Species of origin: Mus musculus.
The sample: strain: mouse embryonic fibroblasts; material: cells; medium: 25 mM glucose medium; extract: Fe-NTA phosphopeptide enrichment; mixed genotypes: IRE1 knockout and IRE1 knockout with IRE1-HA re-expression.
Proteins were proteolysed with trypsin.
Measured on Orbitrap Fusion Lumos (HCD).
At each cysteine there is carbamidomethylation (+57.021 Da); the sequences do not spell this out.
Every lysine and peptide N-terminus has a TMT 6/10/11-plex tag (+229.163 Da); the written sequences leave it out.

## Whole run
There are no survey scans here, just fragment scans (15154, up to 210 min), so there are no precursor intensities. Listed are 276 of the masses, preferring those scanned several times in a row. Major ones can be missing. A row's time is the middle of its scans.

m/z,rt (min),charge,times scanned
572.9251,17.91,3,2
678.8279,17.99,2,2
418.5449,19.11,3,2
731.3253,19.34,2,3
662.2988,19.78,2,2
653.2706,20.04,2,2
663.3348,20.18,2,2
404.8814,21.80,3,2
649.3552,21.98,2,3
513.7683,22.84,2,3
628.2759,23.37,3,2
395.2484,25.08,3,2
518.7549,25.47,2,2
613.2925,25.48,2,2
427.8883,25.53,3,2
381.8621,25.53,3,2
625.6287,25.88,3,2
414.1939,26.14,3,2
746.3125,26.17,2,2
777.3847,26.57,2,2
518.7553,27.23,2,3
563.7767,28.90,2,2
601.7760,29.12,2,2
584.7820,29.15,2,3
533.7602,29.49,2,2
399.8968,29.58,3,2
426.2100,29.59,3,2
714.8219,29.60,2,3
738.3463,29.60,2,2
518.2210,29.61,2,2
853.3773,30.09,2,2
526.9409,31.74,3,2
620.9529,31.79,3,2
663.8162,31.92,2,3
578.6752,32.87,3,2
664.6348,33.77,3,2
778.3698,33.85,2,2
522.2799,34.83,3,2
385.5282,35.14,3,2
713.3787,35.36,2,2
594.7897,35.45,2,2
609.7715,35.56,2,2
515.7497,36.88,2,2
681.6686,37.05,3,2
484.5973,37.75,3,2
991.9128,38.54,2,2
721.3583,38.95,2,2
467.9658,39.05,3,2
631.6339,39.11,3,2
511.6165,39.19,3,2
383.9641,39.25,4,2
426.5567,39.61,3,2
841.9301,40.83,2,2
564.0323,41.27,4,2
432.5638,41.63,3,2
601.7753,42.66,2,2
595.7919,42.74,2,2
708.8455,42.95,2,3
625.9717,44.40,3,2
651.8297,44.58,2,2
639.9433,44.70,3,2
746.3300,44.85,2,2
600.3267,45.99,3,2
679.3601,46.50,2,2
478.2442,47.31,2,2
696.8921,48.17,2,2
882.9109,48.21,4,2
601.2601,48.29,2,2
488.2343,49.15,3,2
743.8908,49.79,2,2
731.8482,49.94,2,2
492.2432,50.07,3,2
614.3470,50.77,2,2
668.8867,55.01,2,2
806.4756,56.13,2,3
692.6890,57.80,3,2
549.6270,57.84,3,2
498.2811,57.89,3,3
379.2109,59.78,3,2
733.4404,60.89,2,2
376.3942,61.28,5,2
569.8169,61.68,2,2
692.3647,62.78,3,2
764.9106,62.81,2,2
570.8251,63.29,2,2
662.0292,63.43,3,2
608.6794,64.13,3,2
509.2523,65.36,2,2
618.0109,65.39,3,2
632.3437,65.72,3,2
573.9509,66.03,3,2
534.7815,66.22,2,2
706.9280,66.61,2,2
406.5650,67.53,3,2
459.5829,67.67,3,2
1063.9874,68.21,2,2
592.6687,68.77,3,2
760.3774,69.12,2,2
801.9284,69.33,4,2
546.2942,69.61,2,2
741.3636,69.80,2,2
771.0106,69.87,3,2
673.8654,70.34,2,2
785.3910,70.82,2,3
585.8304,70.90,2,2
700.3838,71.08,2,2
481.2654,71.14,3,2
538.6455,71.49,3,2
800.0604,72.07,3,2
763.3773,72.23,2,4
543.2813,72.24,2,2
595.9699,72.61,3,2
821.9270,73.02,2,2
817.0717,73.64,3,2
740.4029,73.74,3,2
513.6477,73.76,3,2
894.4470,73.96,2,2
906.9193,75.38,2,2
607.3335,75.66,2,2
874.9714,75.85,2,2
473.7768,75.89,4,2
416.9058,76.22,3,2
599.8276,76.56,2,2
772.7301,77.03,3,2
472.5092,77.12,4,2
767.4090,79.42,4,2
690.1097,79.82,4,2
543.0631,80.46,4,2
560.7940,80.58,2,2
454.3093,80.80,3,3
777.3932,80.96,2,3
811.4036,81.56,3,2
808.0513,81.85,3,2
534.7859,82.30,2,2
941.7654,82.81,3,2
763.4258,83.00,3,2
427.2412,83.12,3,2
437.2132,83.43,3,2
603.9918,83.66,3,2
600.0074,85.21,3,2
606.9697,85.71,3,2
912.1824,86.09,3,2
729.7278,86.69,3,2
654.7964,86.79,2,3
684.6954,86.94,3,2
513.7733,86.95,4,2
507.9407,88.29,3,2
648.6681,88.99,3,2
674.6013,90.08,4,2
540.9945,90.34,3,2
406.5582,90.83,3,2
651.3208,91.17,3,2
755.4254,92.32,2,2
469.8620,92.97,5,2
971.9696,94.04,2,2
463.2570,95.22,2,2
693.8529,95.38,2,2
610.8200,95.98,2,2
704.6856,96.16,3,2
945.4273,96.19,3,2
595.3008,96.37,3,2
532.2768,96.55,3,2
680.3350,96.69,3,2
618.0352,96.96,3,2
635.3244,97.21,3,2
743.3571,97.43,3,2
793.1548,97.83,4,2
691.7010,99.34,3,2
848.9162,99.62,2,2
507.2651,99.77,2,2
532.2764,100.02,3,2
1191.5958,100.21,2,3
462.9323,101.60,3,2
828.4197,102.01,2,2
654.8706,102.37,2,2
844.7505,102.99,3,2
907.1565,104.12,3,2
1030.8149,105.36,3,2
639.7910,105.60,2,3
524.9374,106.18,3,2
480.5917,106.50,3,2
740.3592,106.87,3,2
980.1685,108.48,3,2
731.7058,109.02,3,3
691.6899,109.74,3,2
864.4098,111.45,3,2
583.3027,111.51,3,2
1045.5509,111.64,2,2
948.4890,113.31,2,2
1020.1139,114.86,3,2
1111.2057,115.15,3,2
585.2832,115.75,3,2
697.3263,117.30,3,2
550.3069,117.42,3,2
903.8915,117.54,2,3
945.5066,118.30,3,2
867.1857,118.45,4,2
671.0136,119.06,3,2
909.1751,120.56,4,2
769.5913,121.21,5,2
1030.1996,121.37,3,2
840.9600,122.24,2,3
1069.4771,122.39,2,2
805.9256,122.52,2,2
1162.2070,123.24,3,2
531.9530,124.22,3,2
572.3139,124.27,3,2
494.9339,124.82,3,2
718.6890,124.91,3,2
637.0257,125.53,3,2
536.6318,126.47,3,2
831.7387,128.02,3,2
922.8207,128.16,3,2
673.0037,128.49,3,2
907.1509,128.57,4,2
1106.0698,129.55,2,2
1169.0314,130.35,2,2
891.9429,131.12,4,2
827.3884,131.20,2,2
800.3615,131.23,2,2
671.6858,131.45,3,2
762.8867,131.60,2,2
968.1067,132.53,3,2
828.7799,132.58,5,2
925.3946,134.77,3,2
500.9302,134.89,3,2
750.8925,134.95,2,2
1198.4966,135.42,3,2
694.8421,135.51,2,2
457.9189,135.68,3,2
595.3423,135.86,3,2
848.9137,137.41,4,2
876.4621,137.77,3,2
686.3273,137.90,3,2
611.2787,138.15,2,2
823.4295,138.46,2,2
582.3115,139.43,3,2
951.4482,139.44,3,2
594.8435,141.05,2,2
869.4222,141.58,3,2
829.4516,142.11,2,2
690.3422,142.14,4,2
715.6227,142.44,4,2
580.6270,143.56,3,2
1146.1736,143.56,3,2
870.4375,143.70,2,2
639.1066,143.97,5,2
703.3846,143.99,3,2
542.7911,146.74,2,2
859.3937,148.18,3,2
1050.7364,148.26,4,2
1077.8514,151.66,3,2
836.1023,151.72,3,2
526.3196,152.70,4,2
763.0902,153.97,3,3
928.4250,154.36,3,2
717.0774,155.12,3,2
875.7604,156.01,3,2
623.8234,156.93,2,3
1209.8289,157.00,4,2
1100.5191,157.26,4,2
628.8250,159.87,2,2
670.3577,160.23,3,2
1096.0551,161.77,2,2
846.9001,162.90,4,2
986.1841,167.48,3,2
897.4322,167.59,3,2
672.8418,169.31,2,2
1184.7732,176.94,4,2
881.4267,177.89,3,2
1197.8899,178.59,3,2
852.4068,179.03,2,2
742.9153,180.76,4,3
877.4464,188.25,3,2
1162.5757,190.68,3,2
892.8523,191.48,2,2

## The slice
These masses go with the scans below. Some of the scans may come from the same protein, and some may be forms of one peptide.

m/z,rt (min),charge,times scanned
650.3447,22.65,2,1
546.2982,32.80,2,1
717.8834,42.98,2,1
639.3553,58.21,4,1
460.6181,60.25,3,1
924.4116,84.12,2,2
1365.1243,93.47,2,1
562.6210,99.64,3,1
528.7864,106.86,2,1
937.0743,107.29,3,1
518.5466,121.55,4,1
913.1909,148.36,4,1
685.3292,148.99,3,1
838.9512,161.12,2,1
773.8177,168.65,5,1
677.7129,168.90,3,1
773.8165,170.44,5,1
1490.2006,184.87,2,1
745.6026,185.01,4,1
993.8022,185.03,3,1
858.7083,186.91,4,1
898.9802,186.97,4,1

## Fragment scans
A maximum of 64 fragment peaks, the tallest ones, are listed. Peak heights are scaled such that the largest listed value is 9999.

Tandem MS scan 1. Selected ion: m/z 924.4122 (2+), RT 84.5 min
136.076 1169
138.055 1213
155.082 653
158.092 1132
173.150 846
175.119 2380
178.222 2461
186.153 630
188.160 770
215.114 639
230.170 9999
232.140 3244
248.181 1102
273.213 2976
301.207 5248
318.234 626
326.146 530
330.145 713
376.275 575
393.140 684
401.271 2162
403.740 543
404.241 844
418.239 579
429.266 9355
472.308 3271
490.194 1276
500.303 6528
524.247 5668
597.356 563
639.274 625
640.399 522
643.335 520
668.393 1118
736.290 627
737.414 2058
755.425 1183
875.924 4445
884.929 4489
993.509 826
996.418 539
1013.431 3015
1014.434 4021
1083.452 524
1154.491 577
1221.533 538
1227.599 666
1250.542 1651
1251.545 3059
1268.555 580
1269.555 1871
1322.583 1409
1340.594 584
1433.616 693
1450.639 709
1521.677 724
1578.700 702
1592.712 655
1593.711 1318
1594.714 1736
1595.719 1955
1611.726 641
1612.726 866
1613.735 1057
Top hit: AQAPAS(ph)PYNDYEGR
Conf.: confident
Source protein: Retinoic acid-induced protein 3 (Gprc5a, Q8BHL4)
Annotated peaks: 136.076 -> immonium Y | 158.092 -> y1-NH3+ | 175.119 -> y1+ | 215.114 -> y2-NH3+ | 230.170 -> cleaved tag | 232.140 -> y2+ | 273.213 -> a1+ | 301.207 -> b1+ | 393.140 -> int(YND) | 401.271 -> a2+ | 429.266 -> b2+ | 472.308 -> a3+ | 490.194 -> int(PYND) | 500.303 -> b3+ | 524.247 -> y4+ | 597.356 -> b4+ | 639.274 -> y5+ | 640.399 -> a5+ | 668.393 -> b5+ | 736.290 -> y6-NH3+ | 737.414 -> b6-H3PO4+ | 1013.431 -> y8+ | 1250.542 -> y11-H3PO4+

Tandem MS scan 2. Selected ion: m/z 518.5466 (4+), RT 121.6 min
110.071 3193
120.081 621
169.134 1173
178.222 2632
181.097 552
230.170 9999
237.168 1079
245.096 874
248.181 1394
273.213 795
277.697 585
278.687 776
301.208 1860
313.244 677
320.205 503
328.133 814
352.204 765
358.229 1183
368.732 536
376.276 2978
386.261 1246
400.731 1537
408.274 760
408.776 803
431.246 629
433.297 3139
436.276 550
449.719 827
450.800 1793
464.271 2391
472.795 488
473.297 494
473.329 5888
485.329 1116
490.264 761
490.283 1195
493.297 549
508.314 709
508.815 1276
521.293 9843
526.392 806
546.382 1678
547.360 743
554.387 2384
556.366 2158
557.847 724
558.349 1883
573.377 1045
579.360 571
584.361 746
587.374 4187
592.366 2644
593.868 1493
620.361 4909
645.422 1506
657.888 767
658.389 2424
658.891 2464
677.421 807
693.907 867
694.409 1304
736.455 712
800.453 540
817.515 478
Top hit: AYGVPVKPM(ox)T(ph)PK
Conf.: confident
Source protein: Cyclin-dependent kinase 10 (Cdk10, Q3UMM4)
Annotated peaks: 230.170 -> cleaved tag | 237.168 -> y2++ | 245.096 -> int(PM(ox)) | 273.213 -> a1+ | 278.687 -> y3-H3PO4++ | 301.208 -> b1+ | 352.204 -> y4-H3PO4++ | 376.276 -> y1+ | 400.731 -> y5-H3PO4++ | 436.276 -> a2+ | 449.719 -> y5++ | 464.271 -> b2+ | 473.329 -> y2+ | 493.297 -> a3+ | 521.293 -> b3+ | 554.387 -> int(PVK) | 556.366 -> y3-H3PO4+ | 579.360 -> y6-H3PO4++ | 587.374 -> b7++ | 592.366 -> a4+ | 620.361 -> b4+ | 677.421 -> y8-H3PO4++ | 800.453 -> y5-H3PO4+

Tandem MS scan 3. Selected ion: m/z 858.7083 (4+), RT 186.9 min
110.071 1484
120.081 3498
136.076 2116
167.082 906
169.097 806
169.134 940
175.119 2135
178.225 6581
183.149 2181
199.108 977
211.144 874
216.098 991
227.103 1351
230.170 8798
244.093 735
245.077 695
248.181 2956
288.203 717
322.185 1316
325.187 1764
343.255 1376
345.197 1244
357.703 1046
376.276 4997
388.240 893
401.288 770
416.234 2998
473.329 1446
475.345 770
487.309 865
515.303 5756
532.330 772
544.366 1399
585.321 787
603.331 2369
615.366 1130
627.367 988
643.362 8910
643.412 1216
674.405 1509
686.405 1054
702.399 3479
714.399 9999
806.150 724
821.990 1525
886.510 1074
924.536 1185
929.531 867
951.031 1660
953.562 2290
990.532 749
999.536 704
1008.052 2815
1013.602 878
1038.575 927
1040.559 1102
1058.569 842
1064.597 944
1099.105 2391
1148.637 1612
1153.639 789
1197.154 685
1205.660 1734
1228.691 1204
Top hit: DAVQAPLNVS(ph)LNEEGKSQEQILEILR
Conf.: confident
Source protein: Nucleoprotein TPR (Tpr, F6ZDS4)
Annotated peaks: 169.097 -> int(AP) | 175.119 -> y1+ | 183.149 -> int(PL-CO) | 211.144 -> int(PL) | 216.098 -> int(SQ) | 230.170 -> cleaved tag | 244.093 -> int(NE) | 288.203 -> y2+ | 325.187 -> int(PLN) | 345.197 -> b1+ | 388.240 -> a2+ | 401.288 -> y3+ | 416.234 -> b2+ | 487.309 -> a3+ | 515.303 -> b3+ | 615.366 -> a4+ | 643.362 -> b4+ | 643.412 -> y5+ | 686.405 -> a5+ | 702.399 -> int(KSQE) | 714.399 -> b5+ | 821.990 -> y12++ | 886.510 -> y13++ | 924.536 -> b7+ | 951.031 -> y14++ | 999.536 -> y15-NH3++ | 1008.052 -> y15++ | 1013.602 -> y8+ | 1038.575 -> b8+ | 1064.597 -> y16++ | 1099.105 -> y17-H3PO4++ | 1148.637 -> y18-H3PO4++ | 1205.660 -> y19-H3PO4++ | 1228.691 -> y10+

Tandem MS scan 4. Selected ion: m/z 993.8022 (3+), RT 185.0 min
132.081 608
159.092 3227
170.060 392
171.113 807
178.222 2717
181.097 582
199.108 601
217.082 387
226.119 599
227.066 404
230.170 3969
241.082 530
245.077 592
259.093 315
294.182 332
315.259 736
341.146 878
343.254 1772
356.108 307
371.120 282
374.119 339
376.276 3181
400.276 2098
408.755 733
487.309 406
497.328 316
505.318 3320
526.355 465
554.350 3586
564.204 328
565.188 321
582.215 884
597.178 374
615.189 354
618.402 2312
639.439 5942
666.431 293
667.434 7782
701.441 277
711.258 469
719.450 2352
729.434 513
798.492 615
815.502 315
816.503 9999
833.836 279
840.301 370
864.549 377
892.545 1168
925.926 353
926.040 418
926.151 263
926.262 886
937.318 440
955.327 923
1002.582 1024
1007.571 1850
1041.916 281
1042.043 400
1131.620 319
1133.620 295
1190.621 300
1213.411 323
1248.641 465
Top hit: LGPGLPQDGS(ph)DEEDEEWPTLEK
Conf.: confident
Source protein: Bystin (Bysl, O54825)
Annotated peaks: 159.092 -> immonium W | 171.113 -> int(GL) | 181.097 -> int(PT-H2O) | 199.108 -> int(PT) | 217.082 -> int(DE-CO) | 226.119 -> int(PQ) | 227.066 -> int(DE-H2O) | 230.170 -> cleaved tag | 241.082 -> int(EE-H2O) | 245.077 -> int(DE) | 259.093 -> int(EE) | 315.259 -> a1+ | 341.146 -> int(PQD) | 343.254 -> b1+ | 356.108 -> int(DEE-H2O) | 374.119 -> int(DEE) | 376.276 -> y1+ | 400.276 -> b2+ | 408.755 -> y5++ | 487.309 -> y2-H2O+ | 497.328 -> b3+ | 505.318 -> y2+ | 526.355 -> a4+ | 554.350 -> b4+ | 618.402 -> y3+ | 639.439 -> a5+ | 667.434 -> b5+ | 701.441 -> y4-H2O+ | 719.450 -> y4+ | 798.492 -> y5-H2O+ | 816.503 -> y5+ | 864.549 -> a7+ | 892.545 -> b7+ | 1002.582 -> y6+ | 1007.571 -> b8+ | 1131.620 -> y7+ | 1133.620 -> b10-H3PO4+ | 1248.641 -> b11-H3PO4+

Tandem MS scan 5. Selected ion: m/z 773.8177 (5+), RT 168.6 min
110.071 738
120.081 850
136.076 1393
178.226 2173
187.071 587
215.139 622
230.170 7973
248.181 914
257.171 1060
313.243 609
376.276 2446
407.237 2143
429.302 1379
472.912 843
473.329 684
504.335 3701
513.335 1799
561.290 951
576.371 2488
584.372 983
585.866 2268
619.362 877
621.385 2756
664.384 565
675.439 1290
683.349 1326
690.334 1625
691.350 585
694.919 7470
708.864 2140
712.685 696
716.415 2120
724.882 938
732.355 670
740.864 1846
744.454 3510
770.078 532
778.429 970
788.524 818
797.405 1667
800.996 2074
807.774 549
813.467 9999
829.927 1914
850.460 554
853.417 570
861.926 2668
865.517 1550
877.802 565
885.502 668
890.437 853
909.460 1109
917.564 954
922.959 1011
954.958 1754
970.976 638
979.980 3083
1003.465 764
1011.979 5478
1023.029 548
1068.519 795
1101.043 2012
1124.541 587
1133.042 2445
Top hit: AMEEM(ox)NGKDLEGENIEIVFAKPPDQK
Conf.: confident
Source protein: Heterogeneous nuclear ribonucleoprotein Q (Syncrip, Q7TMK9)
Annotated peaks: 120.081 -> immonium F | 187.071 -> int(EG) | 230.170 -> cleaved tag | 376.276 -> y1+ | 407.237 -> y5++ | 429.302 -> int(AK) | 504.335 -> y2+ | 561.290 -> b3+ | 576.371 -> int(FAK) | 585.866 -> y6++ | 619.362 -> y3+ | 621.385 -> y7++ | 675.439 -> int(VFAK) | 683.349 -> b8++ | 690.334 -> b4+ | 694.919 -> y8++ | 716.415 -> y4+ | 732.355 -> b9-NH3++ | 740.864 -> b9++ | 744.454 -> y9++ | 797.405 -> b10++ | 800.996 -> y10++ | 813.467 -> y5+ | 853.417 -> b11-NH3++ | 861.926 -> b11++ | 865.517 -> y11++ | 890.437 -> b12++ | 954.958 -> b13++ | 1003.465 -> b14-NH3++ | 1011.979 -> b14++ | 1068.519 -> b15++ | 1133.042 -> b16++

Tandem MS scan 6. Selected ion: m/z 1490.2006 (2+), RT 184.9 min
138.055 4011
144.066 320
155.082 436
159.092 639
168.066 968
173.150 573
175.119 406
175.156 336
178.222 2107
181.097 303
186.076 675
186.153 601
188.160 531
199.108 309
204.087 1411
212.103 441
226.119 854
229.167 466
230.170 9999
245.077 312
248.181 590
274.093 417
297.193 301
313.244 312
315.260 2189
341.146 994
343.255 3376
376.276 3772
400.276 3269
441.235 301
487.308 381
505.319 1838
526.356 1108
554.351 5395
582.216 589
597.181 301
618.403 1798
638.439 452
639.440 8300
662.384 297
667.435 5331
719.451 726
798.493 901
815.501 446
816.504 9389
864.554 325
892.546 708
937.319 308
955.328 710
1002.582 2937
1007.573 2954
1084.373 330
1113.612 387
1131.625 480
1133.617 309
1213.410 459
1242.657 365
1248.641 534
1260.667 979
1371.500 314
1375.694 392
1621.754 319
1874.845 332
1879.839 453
The same neutral mass as scan 4, at another charge and at about the same time. Recurring here: scan 4's b8+, y1+, y2+, y3+, y4+, y5+, y6+ and y7+.
Top hit: LGPGLPQDGS(ph)DEEDEEWPTLEK
Conf.: confident
Source protein: Bystin (Bysl, O54825)
Annotated peaks: 155.082 -> int(GP) | 159.092 -> immonium W | 181.097 -> int(PT-H2O) | 199.108 -> int(PT) | 212.103 -> int(GPG) | 226.119 -> int(PQ) | 230.170 -> cleaved tag | 245.077 -> int(DE) | 315.260 -> a1+ | 341.146 -> int(PQD) | 343.255 -> b1+ | 376.276 -> y1+ | 400.276 -> b2+ | 441.235 -> int(PTLE) | 487.308 -> y2-H2O+ | 505.319 -> y2+ | 526.356 -> a4+ | 554.351 -> b4+ | 618.403 -> y3+ | 639.440 -> a5+ | 667.435 -> b5+ | 719.451 -> y4+ | 798.493 -> y5-H2O+ | 816.504 -> y5+ | 864.554 -> a7+ | 892.546 -> b7+ | 1002.582 -> y6+ | 1007.573 -> b8+ | 1113.612 -> y7-H2O+ | 1131.625 -> y7+ | 1133.617 -> b10-H3PO4+ | 1242.657 -> y8-H2O+ | 1248.641 -> b11-H3PO4+ | 1260.667 -> y8+ | 1375.694 -> y9+ | 1621.754 -> b14-H3PO4+ | 1874.845 -> y14-H3PO4+ | 1879.839 -> b16-H3PO4+

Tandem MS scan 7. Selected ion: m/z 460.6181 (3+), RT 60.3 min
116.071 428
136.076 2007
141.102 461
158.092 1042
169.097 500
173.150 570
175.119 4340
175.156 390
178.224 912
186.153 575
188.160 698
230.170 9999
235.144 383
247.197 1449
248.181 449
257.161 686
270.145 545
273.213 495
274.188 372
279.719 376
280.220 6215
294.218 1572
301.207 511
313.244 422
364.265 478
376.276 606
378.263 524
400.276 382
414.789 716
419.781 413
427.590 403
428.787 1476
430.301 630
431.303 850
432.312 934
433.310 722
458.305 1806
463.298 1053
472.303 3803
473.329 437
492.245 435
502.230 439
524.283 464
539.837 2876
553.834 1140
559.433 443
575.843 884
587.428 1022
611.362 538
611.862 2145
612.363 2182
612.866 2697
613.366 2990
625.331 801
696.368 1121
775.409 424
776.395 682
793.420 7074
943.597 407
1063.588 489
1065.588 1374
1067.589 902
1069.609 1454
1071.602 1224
Top hit: KPATSYVR
Conf.: confident
Source protein: Large ribosomal subunit protein eL28 (Rpl28, P41105)
Annotated peaks: 136.076 -> immonium Y | 158.092 -> y1-NH3+ | 175.119 -> y1+ | 230.170 -> cleaved tag | 257.161 -> y2-NH3+ | 270.145 -> int(PAT) | 274.188 -> y2+ | 294.218 -> b1++ | 378.263 -> b3++ | 419.781 -> b4-H2O++ | 428.787 -> b4++ | 463.298 -> b5-H2O++ | 472.303 -> b5++ | 524.283 -> y4+ | 553.834 -> b6++ | 559.433 -> a1+ | 587.428 -> b1+ | 625.331 -> y5+ | 696.368 -> y6+ | 775.409 -> y7-H2O+ | 776.395 -> y7-NH3+ | 793.420 -> y7+ | 943.597 -> b5+

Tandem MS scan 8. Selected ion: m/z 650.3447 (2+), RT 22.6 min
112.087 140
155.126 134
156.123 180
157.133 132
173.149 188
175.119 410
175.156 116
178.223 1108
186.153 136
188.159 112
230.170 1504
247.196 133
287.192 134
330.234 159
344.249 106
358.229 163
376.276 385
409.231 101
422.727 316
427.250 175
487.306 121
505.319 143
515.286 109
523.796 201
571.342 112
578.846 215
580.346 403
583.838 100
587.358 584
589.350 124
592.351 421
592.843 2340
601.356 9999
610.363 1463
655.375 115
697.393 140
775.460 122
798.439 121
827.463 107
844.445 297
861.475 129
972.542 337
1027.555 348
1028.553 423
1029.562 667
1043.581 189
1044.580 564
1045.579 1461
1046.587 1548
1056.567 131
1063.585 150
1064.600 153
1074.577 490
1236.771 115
Top hit: GAS(ph)NREK
Conf.: confident
Source protein: Bystin (Bysl, O54825)
Annotated peaks: 112.087 -> immonium R-NH3 | 230.170 -> cleaved tag | 287.192 -> b1+ | 330.234 -> a2+ | 358.229 -> b2+ | 376.276 -> y1+ | 427.250 -> b3-H3PO4+ | 487.306 -> y2-H2O+ | 505.319 -> y2+ | 601.356 -> p-H3PO4++ | 697.393 -> b5-H3PO4+ | 775.460 -> y4+

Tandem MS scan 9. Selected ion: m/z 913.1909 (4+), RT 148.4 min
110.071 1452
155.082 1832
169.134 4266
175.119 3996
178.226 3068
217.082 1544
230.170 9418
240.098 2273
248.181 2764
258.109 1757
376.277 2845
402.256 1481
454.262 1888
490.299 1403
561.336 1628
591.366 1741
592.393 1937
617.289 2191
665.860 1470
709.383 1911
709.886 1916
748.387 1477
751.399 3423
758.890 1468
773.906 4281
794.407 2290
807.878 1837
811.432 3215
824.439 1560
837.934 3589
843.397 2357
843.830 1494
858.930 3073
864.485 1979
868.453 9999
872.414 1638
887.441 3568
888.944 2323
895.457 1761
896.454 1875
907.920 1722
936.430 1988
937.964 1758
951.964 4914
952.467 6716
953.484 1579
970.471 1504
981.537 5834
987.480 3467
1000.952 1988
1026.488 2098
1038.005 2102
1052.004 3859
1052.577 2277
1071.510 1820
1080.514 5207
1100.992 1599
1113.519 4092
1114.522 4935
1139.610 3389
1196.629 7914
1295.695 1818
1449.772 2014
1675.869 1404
Top hit: SHS(ph)LSRPGPAEGEAEGEAEGPVGSALGSYATLTR
Conf.: likely
Next best: S(ph)HSLSRPGPAEGEAEGEAEGPVGSALGSYATLTR [unlikely]; SHSLS(ph)RPGPAEGEAEGEAEGPVGSALGSYATLTR [unlikely]
Source protein: Caskin-2 (Caskin2, Q8VHK1)
Annotated peaks (first sequence): 110.071 -> immonium H | 155.082 -> int(PG) | 175.119 -> y1+ | 230.170 -> cleaved tag | 240.098 -> int(AEG-H2O) | 258.109 -> int(AEG) | 454.262 -> b2+ | 490.299 -> y4+ | 561.336 -> y5+ | 665.860 -> b11-H3PO4++ | 758.890 -> b13-H3PO4++ | 794.407 -> y7-NH3+ | 807.878 -> b13++ | 811.432 -> y7+ | 843.397 -> b14++ | 858.930 -> b15-H3PO4++ | 868.453 -> y8+ | 887.441 -> b16-H3PO4++ | 907.920 -> b15++ | 936.430 -> b16++ | 951.964 -> b17-H3PO4++ | 952.467 -> b17-H3PO4++ M+1 | 981.537 -> y9+ | 987.480 -> b18-H3PO4++ | 1000.952 -> b17++ | 1052.004 -> b19-H3PO4++ | 1052.577 -> y10+ | 1080.514 -> b20-H3PO4++ | 1100.992 -> b19++ | 1114.522 -> b8-NH3+ | 1139.610 -> y11+ | 1196.629 -> y12+ | 1295.695 -> y13+ | 1449.772 -> y15+

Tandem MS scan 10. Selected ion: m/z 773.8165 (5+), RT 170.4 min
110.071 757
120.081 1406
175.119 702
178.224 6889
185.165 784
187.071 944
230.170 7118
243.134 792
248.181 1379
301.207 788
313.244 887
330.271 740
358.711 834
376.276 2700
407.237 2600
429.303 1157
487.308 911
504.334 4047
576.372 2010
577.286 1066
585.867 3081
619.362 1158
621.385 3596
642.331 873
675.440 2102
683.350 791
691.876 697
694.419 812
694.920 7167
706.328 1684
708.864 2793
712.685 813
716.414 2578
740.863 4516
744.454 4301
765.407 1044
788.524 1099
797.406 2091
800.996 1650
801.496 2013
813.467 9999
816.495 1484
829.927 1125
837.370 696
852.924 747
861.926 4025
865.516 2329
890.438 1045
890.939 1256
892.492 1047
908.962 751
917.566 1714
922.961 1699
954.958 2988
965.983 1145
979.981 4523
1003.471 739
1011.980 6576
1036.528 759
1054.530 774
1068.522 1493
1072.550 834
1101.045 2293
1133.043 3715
Same precursor as scan 5, but 2 min later. A modification may sit on another residue here, which would move the fragments between the two sites. The peaks in common include that scan's y5+, y5++, y6++, y7++, y8++, y9++, y10++ and y11++.
Top hit: AM(ox)EEMNGKDLEGENIEIVFAKPPDQK
Conf.: confident
Source protein: Heterogeneous nuclear ribonucleoprotein Q (Syncrip, Q7TMK9)
Annotated peaks: 120.081 -> immonium F | 187.071 -> int(EG) | 230.170 -> cleaved tag | 243.134 -> int(LE) | 301.207 -> b1+ | 358.711 -> y4++ | 376.276 -> y1+ | 407.237 -> y5++ | 429.303 -> int(AK) | 487.308 -> y2-NH3+ | 504.334 -> y2+ | 576.372 -> int(FAK) | 577.286 -> b3+ | 585.867 -> y6++ | 619.362 -> y3+ | 621.385 -> y7++ | 642.331 -> b4-CH4SO+ | 675.440 -> int(VFAK) | 683.350 -> b8++ | 694.920 -> y8++ | 706.328 -> b4+ | 716.414 -> y4+ | 740.863 -> b9++ | 744.454 -> y9++ | 797.406 -> b10++ | 800.996 -> y10++ | 801.496 -> y10++ M+1 | 813.467 -> y5+ | 837.370 -> b5+ | 852.924 -> b11-H2O++ | 861.926 -> b11++ | 865.516 -> y11++ | 890.438 -> b12++ | 890.939 -> b12++ M+1 | 954.958 -> b13++ | 1003.471 -> b14-NH3++ | 1011.980 -> b14++ | 1068.522 -> b15++ | 1133.043 -> b16++

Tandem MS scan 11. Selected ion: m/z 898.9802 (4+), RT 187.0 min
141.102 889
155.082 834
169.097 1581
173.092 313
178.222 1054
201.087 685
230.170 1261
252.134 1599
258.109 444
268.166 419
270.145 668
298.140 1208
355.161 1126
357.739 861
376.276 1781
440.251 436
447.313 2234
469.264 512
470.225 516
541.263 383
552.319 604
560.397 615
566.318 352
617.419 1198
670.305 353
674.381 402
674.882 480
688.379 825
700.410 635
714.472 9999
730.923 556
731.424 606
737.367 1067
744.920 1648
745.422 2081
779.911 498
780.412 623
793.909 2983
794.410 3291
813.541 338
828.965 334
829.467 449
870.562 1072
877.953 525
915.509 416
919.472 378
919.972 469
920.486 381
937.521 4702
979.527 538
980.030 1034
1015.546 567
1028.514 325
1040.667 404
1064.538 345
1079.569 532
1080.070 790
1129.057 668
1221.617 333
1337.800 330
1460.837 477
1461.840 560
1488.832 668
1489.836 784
Top hit: WQRPAS(ph)PPPFLPATAEAEPAEGLGVPGLAK
Conf.: confident
Source protein: Taperin (Tprn, A2AI08)
Annotated peaks: 141.102 -> int(PA-CO) | 155.082 -> int(PG) | 169.097 -> int(PA) | 173.092 -> int(AT) | 201.087 -> int(AE) | 230.170 -> cleaved tag | 252.134 -> int(PAT-H2O) | 258.109 -> int(AEG) | 268.166 -> int(PGL) | 270.145 -> int(PAT) | 298.140 -> int(AEP) | 355.161 -> int(PAEG) | 357.739 -> y5++ | 376.276 -> y1+ | 447.313 -> y2+ | 469.264 -> b6-H3PO4++ | 470.225 -> int(PATAE) | 541.263 -> int(PATAEA) | 552.319 -> int(PPPFL) | 560.397 -> y3+ | 566.318 -> b8-H3PO4++ | 617.419 -> y4+ | 688.379 -> b10-H3PO4++ | 700.410 -> b3+ | 714.472 -> y5+ | 737.367 -> b10++ | 744.920 -> b11-H3PO4++ | 745.422 -> b11-H3PO4++ M+1 | 793.909 -> b11++ | 794.410 -> b11++ M+1 | 813.541 -> y6+ | 828.965 -> b13-H3PO4++ | 829.467 -> b13-H3PO4++ M+1 | 870.562 -> y7+ | 877.953 -> b13++ | 919.472 -> b14-H2O++ | 919.972 -> b14-NH3++ | 937.521 -> b6-H3PO4+ | 979.527 -> b16-H3PO4++ | 980.030 -> b16-H3PO4++ M+1 | 1028.514 -> b16++ | 1040.667 -> y9+ | 1079.569 -> b18-H3PO4++ | 1080.070 -> b18-H3PO4++ M+1 | 1337.800 -> y12+ | 1488.832 -> b11-H3PO4+ | 1489.836 -> b11-H3PO4+ M+1

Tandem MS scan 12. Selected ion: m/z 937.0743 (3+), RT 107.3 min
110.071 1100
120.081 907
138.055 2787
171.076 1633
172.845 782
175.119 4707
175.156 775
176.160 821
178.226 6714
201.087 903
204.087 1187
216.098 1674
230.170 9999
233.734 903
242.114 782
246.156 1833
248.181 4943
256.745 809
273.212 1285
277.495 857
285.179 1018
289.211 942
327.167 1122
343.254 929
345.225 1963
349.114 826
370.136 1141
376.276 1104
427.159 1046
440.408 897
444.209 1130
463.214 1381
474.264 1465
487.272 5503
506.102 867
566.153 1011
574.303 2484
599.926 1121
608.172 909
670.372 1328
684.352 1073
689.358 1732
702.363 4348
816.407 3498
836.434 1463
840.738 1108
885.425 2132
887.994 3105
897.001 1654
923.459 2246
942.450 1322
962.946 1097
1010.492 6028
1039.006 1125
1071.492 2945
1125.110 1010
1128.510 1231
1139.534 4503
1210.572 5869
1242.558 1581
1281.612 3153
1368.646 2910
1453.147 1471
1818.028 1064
Top hit: AADSQNS(ph)GEGNTSAAESSFSQEVAR
Conf.: confident
Source protein: Nucleoprotein TPR (Tpr, F6ZDS4)
Annotated peaks: 120.081 -> immonium F | 175.119 -> y1+ | 201.087 -> int(AE) | 216.098 -> int(SQ) | 230.170 -> cleaved tag | 246.156 -> y2+ | 273.212 -> a1+ | 345.225 -> y3+ | 444.209 -> int(SQEV) | 474.264 -> y4+ | 487.272 -> b3+ | 574.303 -> b4+ | 684.352 -> b5-H2O+ | 689.358 -> y6+ | 702.363 -> b5+ | 816.407 -> b6+ | 836.434 -> y7+ | 885.425 -> b7-H3PO4+ | 923.459 -> y8+ | 942.450 -> b8-H3PO4+ | 1010.492 -> y9+ | 1071.492 -> b9-H3PO4+ | 1128.510 -> b10-H3PO4+ | 1139.534 -> y10+ | 1210.572 -> y11+ | 1242.558 -> b11-H3PO4+ | 1281.612 -> y12+ | 1368.646 -> y13+

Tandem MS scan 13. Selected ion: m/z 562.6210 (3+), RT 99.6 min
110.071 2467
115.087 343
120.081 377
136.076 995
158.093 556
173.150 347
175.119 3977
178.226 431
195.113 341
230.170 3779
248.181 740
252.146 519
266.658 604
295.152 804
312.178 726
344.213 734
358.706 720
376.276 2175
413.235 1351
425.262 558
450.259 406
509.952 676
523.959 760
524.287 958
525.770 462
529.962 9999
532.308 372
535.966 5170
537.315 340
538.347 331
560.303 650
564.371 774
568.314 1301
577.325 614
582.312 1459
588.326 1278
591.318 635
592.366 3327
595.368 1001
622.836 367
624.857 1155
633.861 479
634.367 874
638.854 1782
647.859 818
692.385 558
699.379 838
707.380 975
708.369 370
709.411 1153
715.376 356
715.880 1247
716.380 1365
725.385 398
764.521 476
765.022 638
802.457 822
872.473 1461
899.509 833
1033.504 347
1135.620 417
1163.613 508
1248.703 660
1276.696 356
Top hit: NS(ph)FRYNGLIHR
Conf.: confident
Source protein: Large ribosomal subunit protein eL28 (Rpl28, P41105)
Annotated peaks: 110.071 -> immonium H | 120.081 -> immonium F | 136.076 -> immonium Y | 158.093 -> y1-NH3+ | 175.119 -> y1+ | 230.170 -> cleaved tag | 295.152 -> y2-NH3+ | 312.178 -> y2+ | 344.213 -> b1+ | 358.706 -> b4-H3PO4++ | 413.235 -> b2-H3PO4+ | 425.262 -> y3+ | 525.770 -> b7-H3PO4++ | 529.962 -> p-H3PO4+++ | 538.347 -> y4+ | 560.303 -> b3-H3PO4+ | 582.312 -> b8-H3PO4++ | 588.326 -> y9++ | 595.368 -> y5+ | 622.836 -> y10-H3PO4++ | 638.854 -> b9-H3PO4++ | 692.385 -> y6-NH3+ | 707.380 -> b10-H3PO4++ | 709.411 -> y6+ | 872.473 -> y7+ | 1163.613 -> b8-H3PO4+ | 1276.696 -> b9-H3PO4+

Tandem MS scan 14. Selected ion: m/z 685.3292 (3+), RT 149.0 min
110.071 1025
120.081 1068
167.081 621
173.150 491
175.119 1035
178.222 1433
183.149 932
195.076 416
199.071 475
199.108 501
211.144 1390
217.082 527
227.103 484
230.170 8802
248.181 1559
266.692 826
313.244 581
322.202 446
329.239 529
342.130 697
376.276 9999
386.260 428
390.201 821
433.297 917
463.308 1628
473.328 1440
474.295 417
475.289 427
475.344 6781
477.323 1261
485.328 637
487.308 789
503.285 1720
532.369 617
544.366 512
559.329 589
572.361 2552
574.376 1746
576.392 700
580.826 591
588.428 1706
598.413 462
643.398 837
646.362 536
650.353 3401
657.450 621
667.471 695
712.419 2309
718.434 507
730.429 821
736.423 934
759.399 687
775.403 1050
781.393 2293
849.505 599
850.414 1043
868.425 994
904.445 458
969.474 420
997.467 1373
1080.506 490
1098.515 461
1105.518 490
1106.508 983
Top hit: CIFMSETQSS(ph)PTK
Conf.: probable
Source protein: E3 SUMO-protein ligase PIAS2 (Pias2, Q8C5D8)
Annotated peaks: 120.081 -> immonium F | 230.170 -> cleaved tag | 322.202 -> y4-H3PO4++ | 376.276 -> y1+ | 390.201 -> b1+ | 475.289 -> a2+ | 477.323 -> y2+ | 503.285 -> b2+ | 574.376 -> y3+ | 643.398 -> y4-H3PO4+ | 650.353 -> b3+ | 730.429 -> y5-H3PO4+ | 781.393 -> b4+ | 850.414 -> b5-H2O+ | 868.425 -> b5+ | 969.474 -> a6+ | 997.467 -> b6+ | 1080.506 -> b7-H2O+ | 1098.515 -> b7+

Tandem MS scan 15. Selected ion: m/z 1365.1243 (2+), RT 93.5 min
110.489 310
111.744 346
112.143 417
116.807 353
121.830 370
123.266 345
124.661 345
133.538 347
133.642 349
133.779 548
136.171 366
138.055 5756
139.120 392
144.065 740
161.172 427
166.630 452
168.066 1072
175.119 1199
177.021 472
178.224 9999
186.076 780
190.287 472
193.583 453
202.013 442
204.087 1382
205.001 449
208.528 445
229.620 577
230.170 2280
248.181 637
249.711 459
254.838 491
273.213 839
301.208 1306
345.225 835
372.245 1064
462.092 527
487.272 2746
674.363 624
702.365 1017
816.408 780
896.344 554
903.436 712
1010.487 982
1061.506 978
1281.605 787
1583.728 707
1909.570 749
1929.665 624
Against scan 12, this peptide measures about 79.97 Da lighter. The peaks in common include that scan's b3+, b5+, b6+, y1+, y3+, y9+ and y12+.
Top hit: AADSQNSGEGNTSAAESSFSQEVAR
Conf.: probable
Source protein: Nucleoprotein TPR (Tpr, F6ZDS4)
Annotated peaks: 175.119 -> y1+ | 230.170 -> cleaved tag | 273.213 -> a1+ | 301.208 -> b1+ | 345.225 -> y3+ | 372.245 -> b2+ | 487.272 -> b3+ | 674.363 -> a5+ | 702.365 -> b5+ | 816.408 -> b6+ | 903.436 -> b7+ | 1010.487 -> y9+ | 1281.605 -> y12+ | 1583.728 -> y15+

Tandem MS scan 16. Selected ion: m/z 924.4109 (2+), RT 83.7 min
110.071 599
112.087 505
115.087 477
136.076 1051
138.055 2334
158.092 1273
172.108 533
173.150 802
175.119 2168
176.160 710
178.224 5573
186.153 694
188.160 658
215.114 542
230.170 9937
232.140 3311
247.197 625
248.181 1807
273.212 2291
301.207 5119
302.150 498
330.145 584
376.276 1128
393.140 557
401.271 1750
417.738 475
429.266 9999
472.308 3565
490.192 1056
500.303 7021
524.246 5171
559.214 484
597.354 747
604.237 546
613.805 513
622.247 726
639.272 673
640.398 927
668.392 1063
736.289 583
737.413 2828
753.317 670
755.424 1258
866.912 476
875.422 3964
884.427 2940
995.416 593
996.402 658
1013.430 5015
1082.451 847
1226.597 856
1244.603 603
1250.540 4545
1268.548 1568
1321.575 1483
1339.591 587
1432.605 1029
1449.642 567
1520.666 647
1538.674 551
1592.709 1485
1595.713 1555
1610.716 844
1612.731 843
The same precursor as scan 1. Recurring here: scan 1's b3+, b4+, b5+, y1+, y2+, y4+, y5+ and y8+.
Top hit: AQAPAS(ph)PYNDYEGR
Conf.: confident
Source protein: Retinoic acid-induced protein 3 (Gprc5a, Q8BHL4)
Annotated peaks: 112.087 -> immonium R-NH3 | 136.076 -> immonium Y | 158.092 -> y1-NH3+ | 175.119 -> y1+ | 215.114 -> y2-NH3+ | 230.170 -> cleaved tag | 232.140 -> y2+ | 273.212 -> a1+ | 301.207 -> b1+ | 393.140 -> int(YND) | 401.271 -> a2+ | 429.266 -> b2+ | 472.308 -> a3+ | 490.192 -> int(PYND) | 500.303 -> b3+ | 524.246 -> y4+ | 597.354 -> b4+ | 622.247 -> y5-NH3+ | 639.272 -> y5+ | 640.398 -> a5+ | 668.392 -> b5+ | 736.289 -> y6-NH3+ | 737.413 -> b6-H3PO4+ | 753.317 -> y6+ | 875.422 -> p-H3PO4++ | 995.416 -> y8-H2O+ | 996.402 -> y8-NH3+ | 1013.430 -> y8+ | 1082.451 -> y9-H3PO4+ | 1226.597 -> b10-H3PO4+ | 1250.540 -> y11-H3PO4+ | 1321.575 -> y12-H3PO4+ | 1449.642 -> y13-H3PO4+

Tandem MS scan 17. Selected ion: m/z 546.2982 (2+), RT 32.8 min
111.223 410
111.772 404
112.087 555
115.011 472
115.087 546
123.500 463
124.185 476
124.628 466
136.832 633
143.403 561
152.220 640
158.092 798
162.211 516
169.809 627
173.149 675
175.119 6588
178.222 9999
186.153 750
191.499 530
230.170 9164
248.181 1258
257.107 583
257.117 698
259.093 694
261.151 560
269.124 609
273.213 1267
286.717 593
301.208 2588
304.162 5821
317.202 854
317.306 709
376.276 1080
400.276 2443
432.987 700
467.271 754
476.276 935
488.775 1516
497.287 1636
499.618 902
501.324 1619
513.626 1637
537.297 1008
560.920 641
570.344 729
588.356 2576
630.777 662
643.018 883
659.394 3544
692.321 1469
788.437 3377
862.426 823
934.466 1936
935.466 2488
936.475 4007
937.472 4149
Top hit: AVTSAEER
Conf.: confident
Source protein: A-kinase anchor protein 12 (Akap12, Q9WTQ5)
Annotated peaks: 112.087 -> immonium R-NH3 | 158.092 -> y1-NH3+ | 175.119 -> y1+ | 230.170 -> cleaved tag | 273.213 -> a1+ | 301.208 -> b1+ | 304.162 -> y2+ | 400.276 -> b2+ | 501.324 -> b3+ | 537.297 -> p-H2O++ | 570.344 -> b4-H2O+ | 588.356 -> b4+ | 659.394 -> b5+ | 692.321 -> y6+ | 788.437 -> b6+

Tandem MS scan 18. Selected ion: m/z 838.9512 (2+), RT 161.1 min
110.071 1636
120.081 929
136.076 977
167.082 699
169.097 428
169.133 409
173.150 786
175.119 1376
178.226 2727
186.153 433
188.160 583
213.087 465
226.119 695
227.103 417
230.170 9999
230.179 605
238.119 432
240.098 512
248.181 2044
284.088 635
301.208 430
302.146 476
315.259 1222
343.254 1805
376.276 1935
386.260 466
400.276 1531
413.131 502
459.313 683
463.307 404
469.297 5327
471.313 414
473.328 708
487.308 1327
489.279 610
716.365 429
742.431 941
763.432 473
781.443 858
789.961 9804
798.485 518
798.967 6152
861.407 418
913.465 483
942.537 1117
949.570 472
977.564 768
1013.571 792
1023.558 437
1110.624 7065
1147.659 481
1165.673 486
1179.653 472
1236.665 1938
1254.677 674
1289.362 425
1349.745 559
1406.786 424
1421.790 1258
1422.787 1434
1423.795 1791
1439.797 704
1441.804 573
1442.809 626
Top hit: LGS(ph)PAGSPVLGISGR
Conf.: confident
Source protein: Diacylglycerol kinase theta (Dgkq, Q6P5E8)
Annotated peaks: 169.097 -> int(PA) | 175.119 -> y1+ | 226.119 -> int(PAG) | 230.170 -> cleaved tag | 302.146 -> y3-NH3+ | 315.259 -> a1+ | 343.254 -> b1+ | 400.276 -> b2+ | 469.297 -> b3-H3PO4+ | 489.279 -> y5+ | 781.443 -> b7-H3PO4+ | 789.961 -> p-H3PO4++ | 798.485 -> y8+ | 861.407 -> b7-H2O+ | 942.537 -> y10+ | 977.564 -> b9-H3PO4+ | 1013.571 -> y11+ | 1110.624 -> y12+ | 1147.659 -> b11-H3PO4+ | 1179.653 -> y13-H3PO4+ | 1236.665 -> y14-H3PO4+

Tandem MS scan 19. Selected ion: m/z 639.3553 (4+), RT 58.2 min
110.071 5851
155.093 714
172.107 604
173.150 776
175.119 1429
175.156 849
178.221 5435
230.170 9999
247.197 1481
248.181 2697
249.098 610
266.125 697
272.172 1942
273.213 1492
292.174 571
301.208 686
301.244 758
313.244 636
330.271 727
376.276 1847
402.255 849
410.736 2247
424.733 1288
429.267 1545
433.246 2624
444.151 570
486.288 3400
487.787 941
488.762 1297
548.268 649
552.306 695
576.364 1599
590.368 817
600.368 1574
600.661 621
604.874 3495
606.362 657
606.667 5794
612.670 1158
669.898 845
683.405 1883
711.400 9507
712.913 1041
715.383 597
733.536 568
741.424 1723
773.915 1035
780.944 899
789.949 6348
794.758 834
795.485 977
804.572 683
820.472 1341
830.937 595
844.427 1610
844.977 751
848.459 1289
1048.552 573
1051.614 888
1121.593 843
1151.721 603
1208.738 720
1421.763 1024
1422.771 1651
Top hit: AQGPQHQPGSEGPSYAKK
Conf.: confident
Source protein: Mitochondrial import inner membrane translocase subunit TIM50 (Timm50, Q9D880)
Annotated peaks: 110.071 -> immonium H | 230.170 -> cleaved tag | 266.125 -> int(QH) | 273.213 -> a1+ | 301.208 -> b1+ | 376.276 -> y1+ | 424.733 -> b6++ | 429.267 -> b2+ | 486.288 -> b3+ | 488.762 -> b7++ | 576.364 -> y6++ | 604.874 -> y7++ | 683.405 -> a5+ | 711.400 -> b5+ | 712.913 -> y9++ | 733.536 -> y2+ | 741.424 -> y10++ | 780.944 -> y11-H2O++ | 789.949 -> y11++ | 804.572 -> y3+ | 844.977 -> y12-H2O++ | 848.459 -> b6+ | 1151.721 -> y6+ | 1208.738 -> y7+

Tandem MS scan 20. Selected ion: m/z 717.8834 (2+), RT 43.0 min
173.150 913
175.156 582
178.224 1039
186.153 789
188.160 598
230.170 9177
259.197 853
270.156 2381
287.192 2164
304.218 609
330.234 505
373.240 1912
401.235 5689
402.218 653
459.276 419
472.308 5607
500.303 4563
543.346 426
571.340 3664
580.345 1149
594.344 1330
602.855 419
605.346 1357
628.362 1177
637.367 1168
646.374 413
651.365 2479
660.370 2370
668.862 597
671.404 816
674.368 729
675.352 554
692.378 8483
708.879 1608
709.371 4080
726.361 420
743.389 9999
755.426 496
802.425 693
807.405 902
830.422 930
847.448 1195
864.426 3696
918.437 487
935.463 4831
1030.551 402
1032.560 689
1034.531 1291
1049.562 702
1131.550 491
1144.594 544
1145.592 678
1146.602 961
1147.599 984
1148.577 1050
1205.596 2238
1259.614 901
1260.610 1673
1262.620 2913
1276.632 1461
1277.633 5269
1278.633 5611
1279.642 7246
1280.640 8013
Top hit: no peptide assigned

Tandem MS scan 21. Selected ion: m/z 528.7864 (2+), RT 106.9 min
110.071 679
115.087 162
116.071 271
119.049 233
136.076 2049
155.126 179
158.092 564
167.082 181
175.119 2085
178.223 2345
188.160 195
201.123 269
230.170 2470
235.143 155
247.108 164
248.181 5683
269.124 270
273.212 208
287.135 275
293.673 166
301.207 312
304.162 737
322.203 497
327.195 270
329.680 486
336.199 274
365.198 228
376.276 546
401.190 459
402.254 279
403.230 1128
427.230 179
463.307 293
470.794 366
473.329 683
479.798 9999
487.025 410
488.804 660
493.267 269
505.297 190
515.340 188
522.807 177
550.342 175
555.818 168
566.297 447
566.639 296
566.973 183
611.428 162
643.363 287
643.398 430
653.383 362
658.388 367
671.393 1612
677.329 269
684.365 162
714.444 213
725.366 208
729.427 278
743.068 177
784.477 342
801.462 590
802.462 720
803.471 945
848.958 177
Top hit: ATLSS(ph)IR
Conf.: possible
Next best: ATLS(ph)SIR [possible]
Source protein: Large ribosomal subunit protein eL28 (Rpl28, P41105)
Annotated peaks (first sequence): 158.092 -> y1-NH3+ | 175.119 -> y1+ | 230.170 -> cleaved tag | 273.212 -> a1+ | 301.207 -> b1+ | 402.254 -> b2+ | 479.798 -> p-H3PO4++ | 515.340 -> b3+ | 658.388 -> y6-H3PO4+ | 671.393 -> b5-H3PO4+ | 784.477 -> b6-H3PO4+

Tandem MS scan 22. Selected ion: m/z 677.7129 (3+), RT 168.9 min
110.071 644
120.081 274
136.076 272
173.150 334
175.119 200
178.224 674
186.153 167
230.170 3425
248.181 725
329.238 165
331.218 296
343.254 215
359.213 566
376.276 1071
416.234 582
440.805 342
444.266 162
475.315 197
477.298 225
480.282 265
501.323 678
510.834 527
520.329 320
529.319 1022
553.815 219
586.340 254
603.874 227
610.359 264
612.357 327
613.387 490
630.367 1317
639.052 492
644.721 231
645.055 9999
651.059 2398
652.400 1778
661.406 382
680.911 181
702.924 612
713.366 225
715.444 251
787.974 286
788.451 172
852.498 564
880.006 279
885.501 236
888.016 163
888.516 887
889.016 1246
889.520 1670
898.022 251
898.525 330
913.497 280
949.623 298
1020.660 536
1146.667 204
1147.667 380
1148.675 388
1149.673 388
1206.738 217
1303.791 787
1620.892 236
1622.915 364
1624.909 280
Top hit: EGITPWAS(ph)FKK
Conf.: confident
Source protein: A-kinase anchor protein 12 (Akap12, Q9WTQ5)
Annotated peaks: 120.081 -> immonium F | 230.170 -> cleaved tag | 331.218 -> a1+ | 359.213 -> b1+ | 376.276 -> y1+ | 416.234 -> b2+ | 440.805 -> y3++ | 475.315 -> y4-H3PO4++ | 501.323 -> a3+ | 510.834 -> y5-H3PO4++ | 529.319 -> b3+ | 603.874 -> y6-H3PO4++ | 612.357 -> b4-H2O+ | 630.367 -> b4+ | 645.055 -> p-H3PO4+++ | 652.400 -> y7-H3PO4++ | 702.924 -> y8-H3PO4++ | 787.974 -> y10-H3PO4++ | 885.501 -> a6+ | 913.497 -> b6+ | 949.623 -> y4-H3PO4+ | 1020.660 -> y5-H3PO4+ | 1206.738 -> y6-H3PO4+ | 1303.791 -> y7-H3PO4+

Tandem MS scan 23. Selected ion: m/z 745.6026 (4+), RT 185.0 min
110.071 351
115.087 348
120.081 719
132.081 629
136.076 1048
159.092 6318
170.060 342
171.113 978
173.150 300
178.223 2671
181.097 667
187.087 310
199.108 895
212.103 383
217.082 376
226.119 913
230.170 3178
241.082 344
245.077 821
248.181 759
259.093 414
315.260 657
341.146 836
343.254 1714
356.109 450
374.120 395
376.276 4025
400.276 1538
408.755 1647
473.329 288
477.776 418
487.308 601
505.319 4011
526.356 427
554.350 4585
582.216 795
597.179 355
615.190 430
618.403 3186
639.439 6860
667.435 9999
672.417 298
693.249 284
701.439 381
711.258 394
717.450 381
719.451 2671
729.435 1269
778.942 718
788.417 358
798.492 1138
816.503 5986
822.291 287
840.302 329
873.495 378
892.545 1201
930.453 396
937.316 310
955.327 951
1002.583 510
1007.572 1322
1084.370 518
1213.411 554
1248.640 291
The same neutral mass as scan 4, in a different charge state and at about the same time. The peaks in common include scan 4's b8+, y1+, y2+, y3+, y4+, y5+, y5++ and y6+.
Top hit: LGPGLPQDGS(ph)DEEDEEWPTLEK
Conf.: confident
Source protein: Bystin (Bysl, O54825)
Annotated peaks: 159.092 -> immonium W | 171.113 -> int(GL) | 181.097 -> int(PT-H2O) | 199.108 -> int(PT) | 212.103 -> int(GPG) | 217.082 -> int(DE-CO) | 226.119 -> int(PQ) | 230.170 -> cleaved tag | 241.082 -> int(EE-H2O) | 245.077 -> int(DE) | 259.093 -> int(EE) | 315.260 -> a1+ | 341.146 -> int(PQD) | 343.254 -> b1+ | 356.109 -> int(DEE-H2O) | 374.120 -> int(DEE) | 376.276 -> y1+ | 400.276 -> b2+ | 408.755 -> y5++ | 487.308 -> y2-H2O+ | 505.319 -> y2+ | 526.356 -> a4+ | 554.350 -> b4+ | 618.403 -> y3+ | 639.439 -> a5+ | 667.435 -> b5+ | 701.439 -> y4-H2O+ | 719.451 -> y4+ | 798.492 -> y5-H2O+ | 816.503 -> y5+ | 892.545 -> b7+ | 1002.583 -> y6+ | 1007.572 -> b8+ | 1248.640 -> b11-H3PO4+

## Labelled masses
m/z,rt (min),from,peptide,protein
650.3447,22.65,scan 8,GAS(ph)NREK,Bysl
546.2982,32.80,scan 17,AVTSAEER,Akap12
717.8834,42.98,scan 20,unassigned,-
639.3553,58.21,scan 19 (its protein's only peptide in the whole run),AQGPQHQPGSEGPSYAKK,Timm50 (rests on one peptide)
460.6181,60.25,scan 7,KPATSYVR,Rpl28
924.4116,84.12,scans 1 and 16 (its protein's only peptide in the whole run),AQAPAS(ph)PYNDYEGR,Gprc5a (rests on one peptide)
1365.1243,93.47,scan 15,AADSQNSGEGNTSAAESSFSQEVAR,Tpr
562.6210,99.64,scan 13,NS(ph)FRYNGLIHR,Rpl28
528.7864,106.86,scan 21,ATLSS(ph)IR (site uncertain),Rpl28
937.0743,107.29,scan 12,AADSQNS(ph)GEGNTSAAESSFSQEVAR,Tpr
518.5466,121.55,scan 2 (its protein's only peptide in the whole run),AYGVPVKPM(ox)T(ph)PK,Cdk10 (rests on one peptide)
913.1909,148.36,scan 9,SHS(ph)LSRPGPAEGEAEGEAEGPVGSALGSYATLTR (site uncertain),Caskin2
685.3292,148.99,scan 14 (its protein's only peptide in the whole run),CIFMSETQSS(ph)PTK,Pias2 (rests on one peptide)
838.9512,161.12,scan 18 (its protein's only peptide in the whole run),LGS(ph)PAGSPVLGISGR,Dgkq (rests on one peptide)
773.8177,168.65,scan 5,AMEEM(ox)NGKDLEGENIEIVFAKPPDQK,Syncrip
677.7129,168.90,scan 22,EGITPWAS(ph)FKK,Akap12
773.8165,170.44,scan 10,AM(ox)EEMNGKDLEGENIEIVFAKPPDQK,Syncrip
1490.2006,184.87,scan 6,LGPGLPQDGS(ph)DEEDEEWPTLEK,Bysl
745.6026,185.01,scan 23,LGPGLPQDGS(ph)DEEDEEWPTLEK,Bysl
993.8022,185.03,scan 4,LGPGLPQDGS(ph)DEEDEEWPTLEK,Bysl
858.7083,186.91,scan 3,DAVQAPLNVS(ph)LNEEGKSQEQILEILR,Tpr
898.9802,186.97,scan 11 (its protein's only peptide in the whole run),WQRPAS(ph)PPPFLPATAEAEPAEGLGVPGLAK,Tprn (rests on one peptide)

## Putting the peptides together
- Scans 3, 12 and 15: 2 peptides of Nucleoprotein TPR (Tpr, F6ZDS4). These scans cover residues 1250-1275 and 2099-2123 of its 2431 residues.
- Scans 4, 6, 8 and 23: 2 peptides of Bystin (Bysl, O54825). These scans cover residues 9-15 and 88-109 of its 436 residues.
- Scans 7, 13 and 21: 3 peptides of Large ribosomal subunit protein eL28 (Rpl28, P41105). These scans cover residues 36-46, 72-79 and 88-94 of its 137 residues.
- Scans 17 and 22: 2 peptides of A-kinase anchor protein 12 (Akap12, Q9WTQ5). These scans cover residues 591-601 and 882-889 of its 1684 residues.